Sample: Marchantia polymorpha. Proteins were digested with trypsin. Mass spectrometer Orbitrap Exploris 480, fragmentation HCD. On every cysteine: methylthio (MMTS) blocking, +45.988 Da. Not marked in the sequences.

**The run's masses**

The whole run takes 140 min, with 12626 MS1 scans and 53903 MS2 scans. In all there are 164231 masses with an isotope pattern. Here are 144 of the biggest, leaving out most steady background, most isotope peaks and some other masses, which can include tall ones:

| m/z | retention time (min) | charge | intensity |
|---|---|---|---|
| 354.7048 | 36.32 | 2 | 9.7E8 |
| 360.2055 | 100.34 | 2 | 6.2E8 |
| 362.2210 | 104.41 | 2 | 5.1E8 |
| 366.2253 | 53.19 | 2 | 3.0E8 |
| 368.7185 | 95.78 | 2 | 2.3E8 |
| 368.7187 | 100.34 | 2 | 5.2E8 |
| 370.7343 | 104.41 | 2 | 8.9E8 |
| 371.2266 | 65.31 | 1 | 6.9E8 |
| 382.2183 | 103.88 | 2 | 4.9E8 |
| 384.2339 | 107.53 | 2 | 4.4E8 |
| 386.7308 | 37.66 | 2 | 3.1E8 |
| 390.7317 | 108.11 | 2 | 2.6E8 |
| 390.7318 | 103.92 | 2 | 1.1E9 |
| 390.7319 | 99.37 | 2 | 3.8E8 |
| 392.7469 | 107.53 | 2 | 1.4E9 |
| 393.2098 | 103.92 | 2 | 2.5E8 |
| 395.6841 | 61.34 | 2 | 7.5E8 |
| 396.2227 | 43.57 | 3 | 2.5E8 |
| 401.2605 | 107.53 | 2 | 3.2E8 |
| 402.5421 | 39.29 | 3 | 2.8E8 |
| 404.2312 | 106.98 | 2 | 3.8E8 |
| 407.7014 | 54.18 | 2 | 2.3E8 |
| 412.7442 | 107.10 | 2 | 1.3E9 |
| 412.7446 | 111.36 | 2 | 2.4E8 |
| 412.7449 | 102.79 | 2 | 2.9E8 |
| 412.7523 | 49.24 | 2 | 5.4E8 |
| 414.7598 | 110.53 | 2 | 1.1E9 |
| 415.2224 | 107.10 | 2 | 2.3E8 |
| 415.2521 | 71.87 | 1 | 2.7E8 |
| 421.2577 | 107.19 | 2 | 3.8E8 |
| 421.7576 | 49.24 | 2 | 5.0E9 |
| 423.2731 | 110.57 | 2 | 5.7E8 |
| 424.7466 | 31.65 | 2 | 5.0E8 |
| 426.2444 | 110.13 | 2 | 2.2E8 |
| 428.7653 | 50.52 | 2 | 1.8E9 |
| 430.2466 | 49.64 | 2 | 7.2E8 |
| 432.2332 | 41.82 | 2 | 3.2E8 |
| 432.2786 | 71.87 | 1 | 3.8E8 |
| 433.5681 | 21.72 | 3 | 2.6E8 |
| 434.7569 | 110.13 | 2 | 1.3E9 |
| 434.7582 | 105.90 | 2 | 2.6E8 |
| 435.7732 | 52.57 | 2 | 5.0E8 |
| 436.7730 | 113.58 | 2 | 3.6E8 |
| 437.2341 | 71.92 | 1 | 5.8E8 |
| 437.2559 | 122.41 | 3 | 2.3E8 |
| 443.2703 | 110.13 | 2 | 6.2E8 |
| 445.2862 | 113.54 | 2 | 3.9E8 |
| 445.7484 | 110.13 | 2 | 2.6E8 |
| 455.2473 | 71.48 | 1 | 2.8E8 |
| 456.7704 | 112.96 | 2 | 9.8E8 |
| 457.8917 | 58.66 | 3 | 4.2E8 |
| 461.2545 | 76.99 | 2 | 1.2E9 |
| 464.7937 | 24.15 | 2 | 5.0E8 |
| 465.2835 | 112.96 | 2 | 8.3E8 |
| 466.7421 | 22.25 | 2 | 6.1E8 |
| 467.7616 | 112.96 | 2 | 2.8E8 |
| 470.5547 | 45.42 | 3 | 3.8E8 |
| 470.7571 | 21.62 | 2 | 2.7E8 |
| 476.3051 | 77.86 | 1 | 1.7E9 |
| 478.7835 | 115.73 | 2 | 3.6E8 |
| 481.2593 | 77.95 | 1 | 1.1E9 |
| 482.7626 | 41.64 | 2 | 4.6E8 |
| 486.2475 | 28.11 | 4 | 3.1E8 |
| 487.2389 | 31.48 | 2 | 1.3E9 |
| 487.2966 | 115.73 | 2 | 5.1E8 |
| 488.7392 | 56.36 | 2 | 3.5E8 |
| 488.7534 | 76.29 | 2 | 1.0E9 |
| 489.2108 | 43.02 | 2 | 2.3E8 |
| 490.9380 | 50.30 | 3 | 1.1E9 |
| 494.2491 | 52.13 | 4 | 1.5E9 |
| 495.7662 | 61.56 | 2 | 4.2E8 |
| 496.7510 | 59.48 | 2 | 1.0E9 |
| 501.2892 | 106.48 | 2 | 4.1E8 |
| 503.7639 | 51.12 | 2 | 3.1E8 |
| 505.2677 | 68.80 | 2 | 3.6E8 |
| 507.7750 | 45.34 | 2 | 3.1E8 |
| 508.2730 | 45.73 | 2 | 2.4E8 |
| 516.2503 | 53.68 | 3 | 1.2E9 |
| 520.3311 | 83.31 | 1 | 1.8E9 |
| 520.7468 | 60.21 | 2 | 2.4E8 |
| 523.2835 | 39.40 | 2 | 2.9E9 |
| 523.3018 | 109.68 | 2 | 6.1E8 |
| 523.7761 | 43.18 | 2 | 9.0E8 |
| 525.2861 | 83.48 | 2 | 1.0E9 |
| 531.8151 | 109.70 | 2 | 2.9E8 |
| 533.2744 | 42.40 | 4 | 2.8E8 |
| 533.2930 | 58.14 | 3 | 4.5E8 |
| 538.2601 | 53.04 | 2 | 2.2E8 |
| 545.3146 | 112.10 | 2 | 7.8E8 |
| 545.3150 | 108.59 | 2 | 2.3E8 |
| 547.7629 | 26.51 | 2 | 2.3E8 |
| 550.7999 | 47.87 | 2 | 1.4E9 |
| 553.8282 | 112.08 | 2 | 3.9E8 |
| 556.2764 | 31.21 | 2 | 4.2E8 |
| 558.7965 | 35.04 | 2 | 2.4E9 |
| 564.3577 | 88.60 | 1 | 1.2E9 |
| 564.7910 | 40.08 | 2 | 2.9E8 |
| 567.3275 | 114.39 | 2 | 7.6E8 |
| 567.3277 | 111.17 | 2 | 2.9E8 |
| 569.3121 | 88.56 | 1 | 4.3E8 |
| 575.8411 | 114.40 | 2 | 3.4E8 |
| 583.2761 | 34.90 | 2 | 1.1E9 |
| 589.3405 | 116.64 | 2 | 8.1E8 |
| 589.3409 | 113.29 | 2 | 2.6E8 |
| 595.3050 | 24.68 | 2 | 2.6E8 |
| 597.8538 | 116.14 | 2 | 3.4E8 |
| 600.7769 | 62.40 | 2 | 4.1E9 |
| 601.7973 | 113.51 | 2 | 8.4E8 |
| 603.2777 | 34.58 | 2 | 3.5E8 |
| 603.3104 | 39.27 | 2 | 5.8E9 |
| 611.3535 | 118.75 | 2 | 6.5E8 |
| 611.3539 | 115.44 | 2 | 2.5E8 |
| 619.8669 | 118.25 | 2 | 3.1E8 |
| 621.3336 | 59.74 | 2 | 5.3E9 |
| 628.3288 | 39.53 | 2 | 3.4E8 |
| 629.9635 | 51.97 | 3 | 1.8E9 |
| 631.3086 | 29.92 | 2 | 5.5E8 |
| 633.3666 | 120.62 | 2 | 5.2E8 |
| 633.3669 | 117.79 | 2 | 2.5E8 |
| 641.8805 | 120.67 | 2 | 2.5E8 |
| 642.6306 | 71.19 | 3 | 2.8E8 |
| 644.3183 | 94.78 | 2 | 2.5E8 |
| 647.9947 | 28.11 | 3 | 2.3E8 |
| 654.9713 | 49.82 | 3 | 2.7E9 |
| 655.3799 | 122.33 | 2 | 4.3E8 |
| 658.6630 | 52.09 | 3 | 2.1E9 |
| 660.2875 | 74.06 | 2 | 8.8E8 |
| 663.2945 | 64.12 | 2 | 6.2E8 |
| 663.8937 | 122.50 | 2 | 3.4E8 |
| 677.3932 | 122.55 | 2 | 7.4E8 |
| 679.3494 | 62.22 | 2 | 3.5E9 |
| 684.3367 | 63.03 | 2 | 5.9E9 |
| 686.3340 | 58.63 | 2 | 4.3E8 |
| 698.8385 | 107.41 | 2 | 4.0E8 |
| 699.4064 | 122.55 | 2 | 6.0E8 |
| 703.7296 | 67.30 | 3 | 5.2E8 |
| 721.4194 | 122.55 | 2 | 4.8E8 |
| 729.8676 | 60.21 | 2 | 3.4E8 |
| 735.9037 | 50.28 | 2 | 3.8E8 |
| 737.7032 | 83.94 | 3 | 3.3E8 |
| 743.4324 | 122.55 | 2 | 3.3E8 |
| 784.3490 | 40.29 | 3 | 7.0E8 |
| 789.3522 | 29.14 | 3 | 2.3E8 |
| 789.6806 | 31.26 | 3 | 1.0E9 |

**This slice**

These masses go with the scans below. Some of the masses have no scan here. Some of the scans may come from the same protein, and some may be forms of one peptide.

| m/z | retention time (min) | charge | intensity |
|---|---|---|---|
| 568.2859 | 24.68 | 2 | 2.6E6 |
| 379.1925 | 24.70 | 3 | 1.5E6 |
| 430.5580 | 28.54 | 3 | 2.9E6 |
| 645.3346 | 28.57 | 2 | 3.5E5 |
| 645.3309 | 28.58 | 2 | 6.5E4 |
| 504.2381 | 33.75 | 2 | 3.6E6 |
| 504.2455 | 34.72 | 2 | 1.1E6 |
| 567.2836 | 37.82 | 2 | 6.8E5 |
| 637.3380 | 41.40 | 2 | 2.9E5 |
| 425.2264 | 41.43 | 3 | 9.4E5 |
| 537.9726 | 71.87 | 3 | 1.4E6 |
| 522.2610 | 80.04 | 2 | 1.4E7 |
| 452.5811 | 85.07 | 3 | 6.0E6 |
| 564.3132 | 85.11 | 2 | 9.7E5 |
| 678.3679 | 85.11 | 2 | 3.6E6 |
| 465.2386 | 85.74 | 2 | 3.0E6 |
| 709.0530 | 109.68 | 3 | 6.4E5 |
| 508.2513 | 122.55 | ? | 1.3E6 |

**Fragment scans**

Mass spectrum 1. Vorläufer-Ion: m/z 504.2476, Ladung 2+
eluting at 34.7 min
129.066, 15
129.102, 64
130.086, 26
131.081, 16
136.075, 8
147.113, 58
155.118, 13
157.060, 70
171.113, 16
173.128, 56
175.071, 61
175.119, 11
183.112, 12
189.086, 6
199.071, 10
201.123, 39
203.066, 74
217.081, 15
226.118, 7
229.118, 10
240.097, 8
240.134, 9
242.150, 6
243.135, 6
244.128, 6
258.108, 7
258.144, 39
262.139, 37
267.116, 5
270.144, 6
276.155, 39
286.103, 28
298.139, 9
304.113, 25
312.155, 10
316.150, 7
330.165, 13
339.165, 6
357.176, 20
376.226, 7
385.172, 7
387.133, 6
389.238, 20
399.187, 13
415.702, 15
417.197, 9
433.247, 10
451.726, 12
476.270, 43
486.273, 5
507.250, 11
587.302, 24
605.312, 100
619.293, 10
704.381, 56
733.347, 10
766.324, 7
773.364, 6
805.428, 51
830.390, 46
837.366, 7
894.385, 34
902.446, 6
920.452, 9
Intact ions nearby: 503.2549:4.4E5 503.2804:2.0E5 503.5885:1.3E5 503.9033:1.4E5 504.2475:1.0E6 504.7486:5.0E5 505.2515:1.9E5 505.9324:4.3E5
Annotation:
y(1)-H2O	129.10
y(1)-NH3	130.09
y(1)	147.11
internal TV-CO	173.13
a(2)	175.07
internal TV-H2O	183.11
internal DT-CO	189.09
internal DT-H2O	199.07
internal TV	201.12
b(2)	203.07
internal DT	217.08
internal VE	229.12
internal IE	243.14
y(2)-H2O	258.14
y(2)	276.16
b(3)-H2O	286.10
internal DTV-H2O	298.14
b(3)	304.11
internal TVE-H2O	312.16
internal DTV	316.15
internal TVE	330.17
b(4)-H2O	385.17
y(3)	389.24
internal TVES	417.20
y(8)-H2O 2+	451.73
y(4)	476.27
y(5)-H2O	587.30
y(5)	605.31
y(6)	704.38
y(7)	805.43
y(8)-H2O	902.45
y(8)	920.45
Putative peptide: SDTVESIEK (near certain)
From: Large ribosomal subunit protein uL4 C-terminal domain-containing protein (AXG93_2779s1090, A0A176W4M1)

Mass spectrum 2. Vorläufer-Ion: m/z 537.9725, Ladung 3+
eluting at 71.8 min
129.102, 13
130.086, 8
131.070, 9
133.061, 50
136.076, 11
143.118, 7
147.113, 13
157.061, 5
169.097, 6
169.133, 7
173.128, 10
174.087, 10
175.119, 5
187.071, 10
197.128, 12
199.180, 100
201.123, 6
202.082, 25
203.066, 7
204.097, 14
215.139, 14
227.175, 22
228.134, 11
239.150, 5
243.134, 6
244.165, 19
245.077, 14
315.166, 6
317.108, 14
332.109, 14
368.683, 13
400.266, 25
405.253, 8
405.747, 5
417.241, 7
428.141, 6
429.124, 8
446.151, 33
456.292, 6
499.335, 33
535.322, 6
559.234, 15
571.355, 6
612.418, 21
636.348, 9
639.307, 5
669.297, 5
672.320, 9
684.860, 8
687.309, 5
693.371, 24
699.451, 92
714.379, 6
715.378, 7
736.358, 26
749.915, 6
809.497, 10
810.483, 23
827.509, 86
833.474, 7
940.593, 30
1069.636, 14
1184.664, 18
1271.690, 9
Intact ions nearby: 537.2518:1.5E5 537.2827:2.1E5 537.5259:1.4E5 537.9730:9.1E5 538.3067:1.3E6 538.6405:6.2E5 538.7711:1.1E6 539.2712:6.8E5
Annotation:
y(1)-H2O	129.10
y(1)-NH3	130.09
y(1)	147.11
internal SI-CO	173.13
internal NS-CO	174.09
a(2)	199.18
internal SI	201.12
internal NS	202.08
internal SD	203.07
internal EI-CO	215.14
b(2)	227.18
internal IN	228.13
internal EI	243.13
y(2)	244.17
internal DE	245.08
internal INS	315.17
internal NSD	317.11
internal SDE	332.11
y(3)	400.27
y(7)-H2O 2+	405.25
y(7)-NH3 2+	405.75
internal NSDE	446.15
internal SIVR	456.29
y(4)	499.34
y(9) 2+	535.32
y(5)	612.42
y(11) 2+	636.35
b(6)	672.32
y(12)-NH3 2+	684.86
y(12) 2+	693.37
y(6)	699.45
y(13) 2+	749.92
y(7)-H2O	809.50
y(7)-NH3	810.48
y(7)	827.51
y(8)	940.59
y(9)	1069.64
y(10)	1184.66
y(11)	1271.69
Putative peptide: IINSDEIQSIVRPK (near certain)
From: Large ribosomal subunit protein uL4 C-terminal domain-containing protein (AXG93_2779s1090, A0A176W4M1)

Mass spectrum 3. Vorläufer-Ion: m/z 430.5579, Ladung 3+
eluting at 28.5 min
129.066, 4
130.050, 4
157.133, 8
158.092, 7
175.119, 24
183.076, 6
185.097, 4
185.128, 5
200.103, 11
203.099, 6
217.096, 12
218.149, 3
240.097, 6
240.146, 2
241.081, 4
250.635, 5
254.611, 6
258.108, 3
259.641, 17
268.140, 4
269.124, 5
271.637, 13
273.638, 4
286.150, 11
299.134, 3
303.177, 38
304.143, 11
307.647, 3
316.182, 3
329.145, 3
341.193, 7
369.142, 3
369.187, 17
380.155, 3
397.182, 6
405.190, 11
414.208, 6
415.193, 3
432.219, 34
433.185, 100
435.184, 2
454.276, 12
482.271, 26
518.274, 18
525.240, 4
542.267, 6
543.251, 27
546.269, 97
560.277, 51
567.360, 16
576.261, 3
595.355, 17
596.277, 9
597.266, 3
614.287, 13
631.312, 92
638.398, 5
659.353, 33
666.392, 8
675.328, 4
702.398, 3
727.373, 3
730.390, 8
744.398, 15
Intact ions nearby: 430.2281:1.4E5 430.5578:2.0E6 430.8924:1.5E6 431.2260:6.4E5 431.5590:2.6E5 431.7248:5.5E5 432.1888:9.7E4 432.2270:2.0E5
Annotation:
internal IA-CO	157.13
y(1)-NH3	158.09
y(1)	175.12
internal IA	185.13
internal AQ	200.10
b(3) 2+	217.10
internal QE-H2O	240.10
b(2)-CH4SO	240.15
internal QE	258.11
y(4)-H2O 2+	271.64
b(4) 2+	273.64
y(2)-NH3	286.15
y(2)	303.18
b(2)	304.14
y(5)-NH3 2+	307.65
internal AQE	329.15
b(3)-CH4SO	369.19
a(3)	405.19
y(3)-H2O	414.21
y(3)-NH3	415.19
y(3)	432.22
b(3)	433.19
b(4)-CH4SO	482.27
a(4)	518.27
y(4)-H2O	542.27
y(4)-NH3	543.25
b(4)	546.27
y(4)	560.28
b(5)-CH4SO	595.36
y(5)-NH3	614.29
y(5)	631.31
b(5)	659.35
b(6)-CH4SO	666.39
a(6)	702.40
y(6)-NH3	727.37
b(6)	730.39
y(6)	744.40
Putative peptide: RM[+15.9949]ELIAQEQR (near certain)
From: Large ribosomal subunit protein uL4 C-terminal domain-containing protein (AXG93_2779s1090, A0A176W4M1)

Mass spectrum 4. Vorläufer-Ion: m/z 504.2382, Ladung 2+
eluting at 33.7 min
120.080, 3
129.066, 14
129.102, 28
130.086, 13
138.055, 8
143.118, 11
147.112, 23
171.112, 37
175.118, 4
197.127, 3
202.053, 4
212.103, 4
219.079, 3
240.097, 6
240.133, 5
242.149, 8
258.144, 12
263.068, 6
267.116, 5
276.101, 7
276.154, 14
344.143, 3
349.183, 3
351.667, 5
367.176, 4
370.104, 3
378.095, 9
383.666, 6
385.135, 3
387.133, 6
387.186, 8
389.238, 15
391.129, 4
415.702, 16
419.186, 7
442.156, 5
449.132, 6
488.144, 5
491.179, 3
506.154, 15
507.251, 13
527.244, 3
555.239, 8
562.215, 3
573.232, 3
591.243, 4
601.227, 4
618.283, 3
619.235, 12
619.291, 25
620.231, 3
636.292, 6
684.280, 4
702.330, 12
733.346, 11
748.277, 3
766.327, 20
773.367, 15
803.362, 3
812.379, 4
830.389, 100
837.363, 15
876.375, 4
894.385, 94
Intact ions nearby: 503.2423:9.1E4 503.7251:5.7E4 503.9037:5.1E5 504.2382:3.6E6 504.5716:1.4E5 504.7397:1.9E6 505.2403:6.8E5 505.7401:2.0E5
Annotation:
internal GA	129.07
y(1)-H2O	129.10
y(1)-NH3	130.09
a(2)	143.12
y(1)	147.11
b(2)	171.11
internal AM[+15.9949]	219.08
b(3)	242.15
y(2)-H2O	258.14
internal M[+15.9949]D	263.07
internal GAM[+15.9949]	276.10
y(2)	276.15
internal DDI	344.14
y(6)-CH4SO 2+	351.67
internal M[+15.9949]DD	378.10
y(6) 2+	383.67
y(7)-CH4SO 2+	387.19
y(3)	389.24
internal GAM[+15.9949]D	391.13
y(7) 2+	419.19
internal AM[+15.9949]DD	449.13
internal M[+15.9949]DDI	491.18
b(6)-CH4SO	555.24
a(6)	591.24
b(6)-H2O	601.23
b(6)	619.24
y(5)	619.29
y(6)-CH4SO	702.33
y(6)	766.33
y(7)-CH4SO	773.37
y(8)-CH4SO	830.39
y(7)	837.36
y(8)-H2O	876.38
y(8)	894.39
Putative peptide: IGAM[+15.9949]DDIEK (near certain)
From: Large ribosomal subunit protein uL4 C-terminal domain-containing protein (AXG93_2779s1090, A0A176W4M1)

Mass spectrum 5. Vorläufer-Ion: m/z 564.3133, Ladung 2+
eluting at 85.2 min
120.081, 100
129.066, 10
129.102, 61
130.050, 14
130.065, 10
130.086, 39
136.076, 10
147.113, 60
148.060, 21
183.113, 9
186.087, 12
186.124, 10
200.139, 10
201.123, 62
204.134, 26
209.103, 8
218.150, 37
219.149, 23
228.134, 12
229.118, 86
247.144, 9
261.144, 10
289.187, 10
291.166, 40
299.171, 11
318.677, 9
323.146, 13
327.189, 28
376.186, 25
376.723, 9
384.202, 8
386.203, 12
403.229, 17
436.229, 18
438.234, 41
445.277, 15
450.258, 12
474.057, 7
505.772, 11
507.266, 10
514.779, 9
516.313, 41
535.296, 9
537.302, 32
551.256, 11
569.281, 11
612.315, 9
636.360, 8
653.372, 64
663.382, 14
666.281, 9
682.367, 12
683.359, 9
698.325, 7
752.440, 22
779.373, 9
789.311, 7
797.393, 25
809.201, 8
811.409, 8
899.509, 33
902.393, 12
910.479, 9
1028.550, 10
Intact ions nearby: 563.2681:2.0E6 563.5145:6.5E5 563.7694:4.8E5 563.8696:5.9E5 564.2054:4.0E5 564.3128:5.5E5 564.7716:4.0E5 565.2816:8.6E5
Annotation:
immonium F	120.08
y(1)-H2O	129.10
y(1)-NH3	130.09
y(1)	147.11
internal AN	186.09
y(2)-H2O	200.14
a(2)	201.12
internal HA	209.10
y(2)	218.15
internal FV-CO	219.15
internal NI	228.13
b(2)	229.12
internal FV	247.14
internal ANI	299.17
y(6)-NH3 2+	318.68
internal HAN	323.15
y(6) 2+	327.19
b(3)	376.19
y(7) 2+	376.72
internal FVH	384.20
internal HANI	436.23
y(4)	445.28
y(8) 2+	450.26
y(9)-H2O 2+	505.77
y(9) 2+	514.78
y(5)	516.31
b(5)	612.32
y(6)	653.37
y(7)	752.44
b(7)	797.39
y(8)	899.51
b(8)	910.48
y(9)	1028.55
Putative peptide: VEFVHANIAK (near certain)
From: Large ribosomal subunit protein uL4 C-terminal domain-containing protein (AXG93_2779s1090, A0A176W4M1)

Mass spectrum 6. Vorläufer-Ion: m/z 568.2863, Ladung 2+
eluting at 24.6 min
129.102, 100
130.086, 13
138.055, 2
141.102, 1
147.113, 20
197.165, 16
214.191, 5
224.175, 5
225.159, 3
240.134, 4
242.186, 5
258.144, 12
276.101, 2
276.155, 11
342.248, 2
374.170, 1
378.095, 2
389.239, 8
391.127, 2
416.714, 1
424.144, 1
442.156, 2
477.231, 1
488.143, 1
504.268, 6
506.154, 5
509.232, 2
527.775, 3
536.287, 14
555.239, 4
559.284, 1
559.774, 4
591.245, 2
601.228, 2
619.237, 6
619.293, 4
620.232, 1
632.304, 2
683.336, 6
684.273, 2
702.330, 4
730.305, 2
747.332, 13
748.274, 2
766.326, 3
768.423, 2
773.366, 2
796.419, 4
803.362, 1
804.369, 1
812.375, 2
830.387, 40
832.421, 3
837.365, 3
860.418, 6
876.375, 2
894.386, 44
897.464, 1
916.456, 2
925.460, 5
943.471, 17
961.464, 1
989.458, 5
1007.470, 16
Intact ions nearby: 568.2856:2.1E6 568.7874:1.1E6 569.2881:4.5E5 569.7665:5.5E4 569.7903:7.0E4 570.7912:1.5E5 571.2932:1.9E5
Relative to scan 4, the neutral mass is about 128.10 Da heavier. The peaks in common include that scan's y(1), y(2), y(3), y(5), y(6), y(7) and y(8). Shifted by that mass: scan 4's b(6) to 747.33 (b(7) here).
Annotation:
y(1)-H2O	129.10
y(1)-NH3	130.09
y(1)	147.11
a(2)	214.19
b(2)-H2O	224.18
b(2)-NH3	225.16
b(2)	242.19
y(2)-H2O	258.14
internal GAM[+15.9949]	276.10
y(2)	276.16
b(7) 2+	374.17
internal M[+15.9949]DD	378.10
y(3)	389.24
internal GAM[+15.9949]D	391.13
y(4)	504.27
precursor-CH4SO 2+	536.29
precursor-H2O 2+	559.28
precursor-NH3 2+	559.77
y(5)	619.29
b(6)	632.30
b(7)-CH4SO	683.34
y(6)-CH4SO	702.33
b(7)-NH3	730.31
b(7)	747.33
y(6)	766.33
y(7)-CH4SO	773.37
b(8)-CH4SO	796.42
y(8)-CH4SO	830.39
a(8)	832.42
y(7)	837.37
b(8)	860.42
y(8)-H2O	876.38
y(8)	894.39
b(9)-CH4SO	925.46
y(9)-CH4SO	943.47
a(9)	961.46
b(9)	989.46
y(9)	1007.47
Putative peptide: KIGAM[+15.9949]DDIEK (near certain)
From: Large ribosomal subunit protein uL4 C-terminal domain-containing protein (AXG93_2779s1090, A0A176W4M1)

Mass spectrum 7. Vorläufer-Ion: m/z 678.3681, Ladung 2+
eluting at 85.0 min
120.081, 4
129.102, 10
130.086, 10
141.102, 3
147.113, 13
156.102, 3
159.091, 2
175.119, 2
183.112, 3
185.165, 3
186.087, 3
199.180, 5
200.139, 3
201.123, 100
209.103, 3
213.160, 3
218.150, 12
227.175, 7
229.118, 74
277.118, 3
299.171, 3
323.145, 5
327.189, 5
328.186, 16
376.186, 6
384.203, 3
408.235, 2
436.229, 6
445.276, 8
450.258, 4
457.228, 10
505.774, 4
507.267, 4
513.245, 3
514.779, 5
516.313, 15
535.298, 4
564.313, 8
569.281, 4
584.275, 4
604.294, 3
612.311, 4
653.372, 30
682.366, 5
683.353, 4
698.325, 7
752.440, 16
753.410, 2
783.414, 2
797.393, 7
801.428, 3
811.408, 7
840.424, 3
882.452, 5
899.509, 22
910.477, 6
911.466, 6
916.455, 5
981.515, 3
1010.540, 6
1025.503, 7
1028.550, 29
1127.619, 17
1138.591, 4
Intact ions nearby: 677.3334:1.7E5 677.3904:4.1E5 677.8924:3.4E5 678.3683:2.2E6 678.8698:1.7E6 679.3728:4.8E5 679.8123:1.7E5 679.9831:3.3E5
Relative to scan 5, the neutral mass is about 228.11 Da heavier. The two peak together, so the shorter may have broken off the longer in the ion source. Recurring here: that scan's y(5), y(6), y(6) 2+, y(7), y(8), y(8) 2+, y(9) and y(9) 2+. Moved by the same mass: scan 5's b(2) to 457.23 (b(4) here), b(3) to 604.29 (b(5) here), b(5) to 840.42 (b(7) here), b(7) to 1025.50 (b(9) here), b(8) to 1138.59 (b(10) here).
Annotation:
immonium F	120.08
y(1)-H2O	129.10
y(1)-NH3	130.09
y(1)	147.11
internal IV-CO	185.17
internal AN	186.09
y(2)-H2O	200.14
a(2)	201.12
internal HA	209.10
internal IV	213.16
y(2)	218.15
b(2)	229.12
internal EF	277.12
internal ANI	299.17
internal HAN	323.15
y(6) 2+	327.19
b(3)	328.19
internal VEF	376.19
internal FVH	384.20
internal HANI	436.23
y(4)	445.28
y(8) 2+	450.26
b(4)	457.23
y(9)-H2O 2+	505.77
internal EFVH	513.25
y(9) 2+	514.78
y(5)	516.31
y(10) 2+	564.31
b(5)	604.29
y(6)	653.37
y(7)	752.44
b(7)	840.42
y(8)	899.51
b(8)	911.47
y(9)-H2O	1010.54
b(9)	1025.50
y(9)	1028.55
y(10)	1127.62
b(10)	1138.59
Putative peptide: DIVEFVHANIAK (near certain)
From: Large ribosomal subunit protein uL4 C-terminal domain-containing protein (AXG93_2779s1090, A0A176W4M1)

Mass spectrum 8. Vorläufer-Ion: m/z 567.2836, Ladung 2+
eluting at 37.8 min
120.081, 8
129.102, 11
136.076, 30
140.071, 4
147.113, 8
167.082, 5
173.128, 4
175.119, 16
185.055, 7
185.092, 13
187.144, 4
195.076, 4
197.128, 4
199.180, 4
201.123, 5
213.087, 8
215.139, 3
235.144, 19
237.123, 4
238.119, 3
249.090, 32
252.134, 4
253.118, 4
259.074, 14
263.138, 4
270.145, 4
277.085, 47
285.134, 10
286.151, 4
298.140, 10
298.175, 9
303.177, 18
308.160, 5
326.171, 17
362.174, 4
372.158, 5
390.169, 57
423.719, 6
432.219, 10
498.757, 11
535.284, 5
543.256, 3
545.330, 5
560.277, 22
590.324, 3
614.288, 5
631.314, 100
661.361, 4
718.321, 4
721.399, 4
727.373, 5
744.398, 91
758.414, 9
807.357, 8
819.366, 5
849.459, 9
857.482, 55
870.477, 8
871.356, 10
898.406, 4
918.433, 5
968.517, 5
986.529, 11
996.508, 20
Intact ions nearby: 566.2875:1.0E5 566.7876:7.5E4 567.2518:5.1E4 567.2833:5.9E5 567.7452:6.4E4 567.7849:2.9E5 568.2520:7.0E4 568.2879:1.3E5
Against scan 3, the neutral mass is about 156.10 Da lighter. Recurring here: scan 3's y(1), y(2), y(3), y(4), y(5) and y(6). Shifted by that mass: that scan's b(3) to 277.09 (b(2) here), b(4) to 390.17 (b(3) here).
Annotation:
y(1)	175.12
b(2)-CH4SO	213.09
a(2)	249.09
b(2)-H2O	259.07
b(2)	277.09
y(2)-NH3	286.15
y(2)	303.18
b(3)-CH4SO	326.17
a(3)	362.17
b(3)-H2O	372.16
b(3)	390.17
y(3)	432.22
precursor-CH4SO 2+	535.28
y(4)-NH3	543.26
y(4)	560.28
y(5)-NH3	614.29
y(5)	631.31
y(6)-NH3	727.37
y(6)	744.40
y(7)	857.48
y(8)-H2O	968.52
y(8)	986.53
Putative peptide: M[+15.9949]ELIAQEQR (near certain)
From: Large ribosomal subunit protein uL4 C-terminal domain-containing protein (AXG93_2779s1090, A0A176W4M1)

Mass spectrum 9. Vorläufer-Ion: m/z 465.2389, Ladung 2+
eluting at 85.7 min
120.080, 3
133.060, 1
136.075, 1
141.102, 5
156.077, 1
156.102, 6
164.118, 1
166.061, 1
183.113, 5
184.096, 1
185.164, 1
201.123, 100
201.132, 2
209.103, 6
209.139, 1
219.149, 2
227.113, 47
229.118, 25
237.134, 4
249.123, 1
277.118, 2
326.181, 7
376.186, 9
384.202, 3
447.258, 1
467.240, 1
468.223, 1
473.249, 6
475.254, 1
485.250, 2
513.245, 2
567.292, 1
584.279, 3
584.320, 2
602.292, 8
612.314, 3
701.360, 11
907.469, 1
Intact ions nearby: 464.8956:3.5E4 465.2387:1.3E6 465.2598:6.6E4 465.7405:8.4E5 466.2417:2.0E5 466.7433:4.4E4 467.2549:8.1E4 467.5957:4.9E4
Relative to scan 7, the neutral mass is about 426.26 Da lighter. Shared peaks include that scan's b(2). Moved by the same mass: that scan's y(6) to 227.11 (y(2) here), y(7) to 326.18 (y(3) here), y(8) to 473.25 (y(4) here), y(9) to 602.29 (y(5) here), y(10) to 701.36 (y(6) here).
Annotation:
immonium F	120.08
a(2)	201.12
y(2)-H2O	209.10
internal VH-CO	209.14
y(2)	227.11
b(2)	229.12
internal VH	237.13
internal EF-CO	249.12
internal EF	277.12
y(3)	326.18
internal VEF	376.19
internal FVH	384.20
y(4)	473.25
internal VEFV	475.25
internal EFVH	513.25
y(5)-H2O	584.28
y(5)	602.29
y(6)	701.36
Putative peptide: DIVEFVHA (near certain)
From: Large ribosomal subunit protein uL4 C-terminal domain-containing protein (AXG93_2779s1090, A0A176W4M1)

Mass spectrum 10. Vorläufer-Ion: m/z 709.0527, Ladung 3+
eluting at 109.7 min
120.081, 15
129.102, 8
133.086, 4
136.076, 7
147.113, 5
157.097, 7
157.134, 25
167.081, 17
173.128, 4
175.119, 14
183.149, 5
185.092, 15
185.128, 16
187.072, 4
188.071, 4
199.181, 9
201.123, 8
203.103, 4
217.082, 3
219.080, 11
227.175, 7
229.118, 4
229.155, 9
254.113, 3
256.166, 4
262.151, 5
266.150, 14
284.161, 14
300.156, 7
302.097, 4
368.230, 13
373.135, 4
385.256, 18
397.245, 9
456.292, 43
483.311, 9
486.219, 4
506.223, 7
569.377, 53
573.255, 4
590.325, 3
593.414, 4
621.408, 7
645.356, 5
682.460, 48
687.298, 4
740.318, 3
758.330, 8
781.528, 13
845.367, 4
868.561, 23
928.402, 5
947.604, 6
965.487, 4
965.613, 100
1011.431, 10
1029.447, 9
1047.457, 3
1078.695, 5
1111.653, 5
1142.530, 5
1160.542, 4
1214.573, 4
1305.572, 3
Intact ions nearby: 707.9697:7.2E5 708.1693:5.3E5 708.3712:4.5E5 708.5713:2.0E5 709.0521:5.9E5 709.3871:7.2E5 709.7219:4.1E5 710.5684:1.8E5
Annotation:
internal PS-CO	157.10
a(2)	157.13
internal PS-H2O	167.08
y(1)	175.12
internal PS	185.09
b(2)	185.13
internal GE	187.07
internal LL-CO	199.18
internal LD-CO	201.12
internal TT	203.10
internal ES	217.08
internal LL	227.18
internal LD	229.12
internal PSV-H2O	266.15
internal PSV	284.16
b(3)	300.16
internal DGE	302.10
y(3)-NH3	368.23
y(3)	385.26
internal LPSV	397.25
y(4)	456.29
y(9) 2+	483.31
b(5)	486.22
y(5)	569.38
b(6)	573.26
y(6)	682.46
b(8)	687.30
b(9)-H2O	740.32
b(9)	758.33
y(7)	781.53
b(10)	845.37
y(8)	868.56
b(11)-H2O	928.40
y(9)-H2O	947.60
y(9)	965.61
b(12)-H2O	1029.45
b(12)	1047.46
y(10)	1078.70
b(13)-H2O	1142.53
b(13)	1160.54
Putative peptide: ALDGESGGASTTLPSVLLAPIR (near certain)
From: Large ribosomal subunit protein uL4 C-terminal domain-containing protein (AXG93_2779s1090, A0A176W4M1)

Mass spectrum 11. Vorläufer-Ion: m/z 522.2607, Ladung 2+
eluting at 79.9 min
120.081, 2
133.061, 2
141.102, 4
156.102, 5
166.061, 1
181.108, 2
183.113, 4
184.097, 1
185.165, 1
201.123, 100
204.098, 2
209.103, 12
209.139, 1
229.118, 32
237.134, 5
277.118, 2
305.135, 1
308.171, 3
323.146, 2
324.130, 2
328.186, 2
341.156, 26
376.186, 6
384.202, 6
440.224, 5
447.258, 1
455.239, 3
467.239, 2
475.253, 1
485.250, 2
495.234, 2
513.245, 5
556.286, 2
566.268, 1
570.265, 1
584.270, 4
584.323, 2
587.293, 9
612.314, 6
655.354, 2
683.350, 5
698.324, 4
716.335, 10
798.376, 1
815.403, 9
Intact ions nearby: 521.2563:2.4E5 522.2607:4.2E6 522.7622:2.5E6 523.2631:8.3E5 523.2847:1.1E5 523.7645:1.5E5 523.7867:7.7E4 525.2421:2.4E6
Compared with scan 9, this peptide measures about 114.04 Da heavier. Shared peaks include scan 9's b(2). Shifted by that mass: scan 9's y(2) to 341.16 (y(3) here), y(3) to 440.22 (y(4) here), y(4) to 587.29 (y(5) here), y(5) to 716.34 (y(6) here), y(6) to 815.40 (y(7) here).
Annotation:
immonium F	120.08
y(1)	133.06
internal HA-CO	181.11
a(2)	201.12
y(2)	204.10
internal HA	209.10
internal VH-CO	209.14
b(2)	229.12
internal VH	237.13
internal EF	277.12
internal VHA	308.17
y(3)-H2O	323.15
y(3)-NH3	324.13
b(3)	328.19
y(3)	341.16
internal VEF	376.19
internal FVH	384.20
y(4)	440.22
internal FVHA	455.24
internal VEFV	475.25
internal EFVH	513.25
y(5)-NH3	570.27
y(5)	587.29
y(6)-H2O	698.32
y(6)	716.34
y(7)-NH3	798.38
y(7)	815.40
Putative peptide: DIVEFVHAN (near certain)
From: Large ribosomal subunit protein uL4 C-terminal domain-containing protein (AXG93_2779s1090, A0A176W4M1)

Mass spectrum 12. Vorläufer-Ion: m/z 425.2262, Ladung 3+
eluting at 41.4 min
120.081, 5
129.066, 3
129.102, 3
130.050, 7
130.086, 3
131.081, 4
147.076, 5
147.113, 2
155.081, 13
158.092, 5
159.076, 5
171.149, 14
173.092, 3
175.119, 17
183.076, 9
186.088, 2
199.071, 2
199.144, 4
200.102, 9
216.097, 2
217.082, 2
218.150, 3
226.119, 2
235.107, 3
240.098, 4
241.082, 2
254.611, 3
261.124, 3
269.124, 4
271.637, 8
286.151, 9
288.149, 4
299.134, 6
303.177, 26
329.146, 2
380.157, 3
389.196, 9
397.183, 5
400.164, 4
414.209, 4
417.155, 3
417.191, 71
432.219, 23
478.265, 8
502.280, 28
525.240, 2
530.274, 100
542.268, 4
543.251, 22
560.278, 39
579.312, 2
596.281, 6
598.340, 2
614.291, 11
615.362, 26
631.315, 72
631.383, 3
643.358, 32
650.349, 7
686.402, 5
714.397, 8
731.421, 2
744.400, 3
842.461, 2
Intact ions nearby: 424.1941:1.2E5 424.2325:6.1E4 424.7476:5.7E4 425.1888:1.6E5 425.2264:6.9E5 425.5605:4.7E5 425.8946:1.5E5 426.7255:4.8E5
Relative to scan 3, this peptide measures about 16.00 Da lighter. Recurring here: that scan's y(1), y(2), y(3), y(4), y(5) and y(6). Moved by the same mass: scan 3's b(2) to 288.15, b(3) to 417.19, b(4) to 530.27, b(5) to 643.36, b(6) to 714.40.
Annotation:
y(1)-NH3	158.09
y(1)	175.12
internal AQ	200.10
y(4)-H2O 2+	271.64
y(2)-NH3	286.15
b(2)	288.15
y(2)	303.18
internal AQE	329.15
a(3)	389.20
b(3)-NH3	400.16
y(3)-H2O	414.21
b(3)	417.19
y(3)	432.22
a(4)	502.28
b(4)	530.27
y(4)-H2O	542.27
y(4)-NH3	543.25
y(4)	560.28
y(5)-NH3	614.29
a(5)	615.36
y(5)	631.32
b(5)	643.36
a(6)	686.40
b(6)	714.40
y(6)	744.40
b(7)	842.46
Putative peptide: RMELIAQEQR (near certain)
From: Large ribosomal subunit protein uL4 C-terminal domain-containing protein (AXG93_2779s1090, A0A176W4M1)

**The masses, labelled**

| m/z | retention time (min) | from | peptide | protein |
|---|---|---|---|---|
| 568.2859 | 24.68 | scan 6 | KIGAM[+15.9949]DDIEK | Large ribosomal subunit protein uL4 C-terminal domain-containing protein (A0A176W4M1) |
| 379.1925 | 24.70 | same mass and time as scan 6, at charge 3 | KIGAM[+15.9949]DDIEK | Large ribosomal subunit protein uL4 C-terminal domain-containing protein (A0A176W4M1) |
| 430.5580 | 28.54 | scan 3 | RM[+15.9949]ELIAQEQR | Large ribosomal subunit protein uL4 C-terminal domain-containing protein (A0A176W4M1) |
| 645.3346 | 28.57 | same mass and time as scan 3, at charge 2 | RM[+15.9949]ELIAQEQR | Large ribosomal subunit protein uL4 C-terminal domain-containing protein (A0A176W4M1) |
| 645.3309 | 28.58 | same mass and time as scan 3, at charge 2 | RM[+15.9949]ELIAQEQR | Large ribosomal subunit protein uL4 C-terminal domain-containing protein (A0A176W4M1) |
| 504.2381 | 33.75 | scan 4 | IGAM[+15.9949]DDIEK | Large ribosomal subunit protein uL4 C-terminal domain-containing protein (A0A176W4M1) |
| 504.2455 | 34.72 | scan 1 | SDTVESIEK | Large ribosomal subunit protein uL4 C-terminal domain-containing protein (A0A176W4M1) |
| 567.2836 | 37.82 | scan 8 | M[+15.9949]ELIAQEQR | Large ribosomal subunit protein uL4 C-terminal domain-containing protein (A0A176W4M1) |
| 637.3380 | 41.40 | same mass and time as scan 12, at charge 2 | RMELIAQEQR | Large ribosomal subunit protein uL4 C-terminal domain-containing protein (A0A176W4M1) |
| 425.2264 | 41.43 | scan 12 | RMELIAQEQR | Large ribosomal subunit protein uL4 C-terminal domain-containing protein (A0A176W4M1) |
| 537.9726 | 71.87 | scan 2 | IINSDEIQSIVRPK | Large ribosomal subunit protein uL4 C-terminal domain-containing protein (A0A176W4M1) |
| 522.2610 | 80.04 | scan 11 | DIVEFVHAN | Large ribosomal subunit protein uL4 C-terminal domain-containing protein (A0A176W4M1) |
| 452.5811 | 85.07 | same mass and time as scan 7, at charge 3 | DIVEFVHANIAK | Large ribosomal subunit protein uL4 C-terminal domain-containing protein (A0A176W4M1) |
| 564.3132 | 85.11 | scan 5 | VEFVHANIAK | Large ribosomal subunit protein uL4 C-terminal domain-containing protein (A0A176W4M1) |
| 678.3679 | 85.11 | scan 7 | DIVEFVHANIAK | Large ribosomal subunit protein uL4 C-terminal domain-containing protein (A0A176W4M1) |
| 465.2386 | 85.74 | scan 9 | DIVEFVHA | Large ribosomal subunit protein uL4 C-terminal domain-containing protein (A0A176W4M1) |
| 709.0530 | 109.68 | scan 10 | ALDGESGGASTTLPSVLLAPIR | Large ribosomal subunit protein uL4 C-terminal domain-containing protein (A0A176W4M1) |
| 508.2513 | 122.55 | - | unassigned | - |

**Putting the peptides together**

- Scans 1, 2, 3, 4, 5, 6, 7, 8, 9, 10, 11 and 12: 11 peptides of Large ribosomal subunit protein uL4 C-terminal domain-containing protein (AXG93_2779s1090, A0A176W4M1). These scans cover residues 13-34, 36-47, 156-164, 174-183, 294-307 and 339-348 of its 404 residues.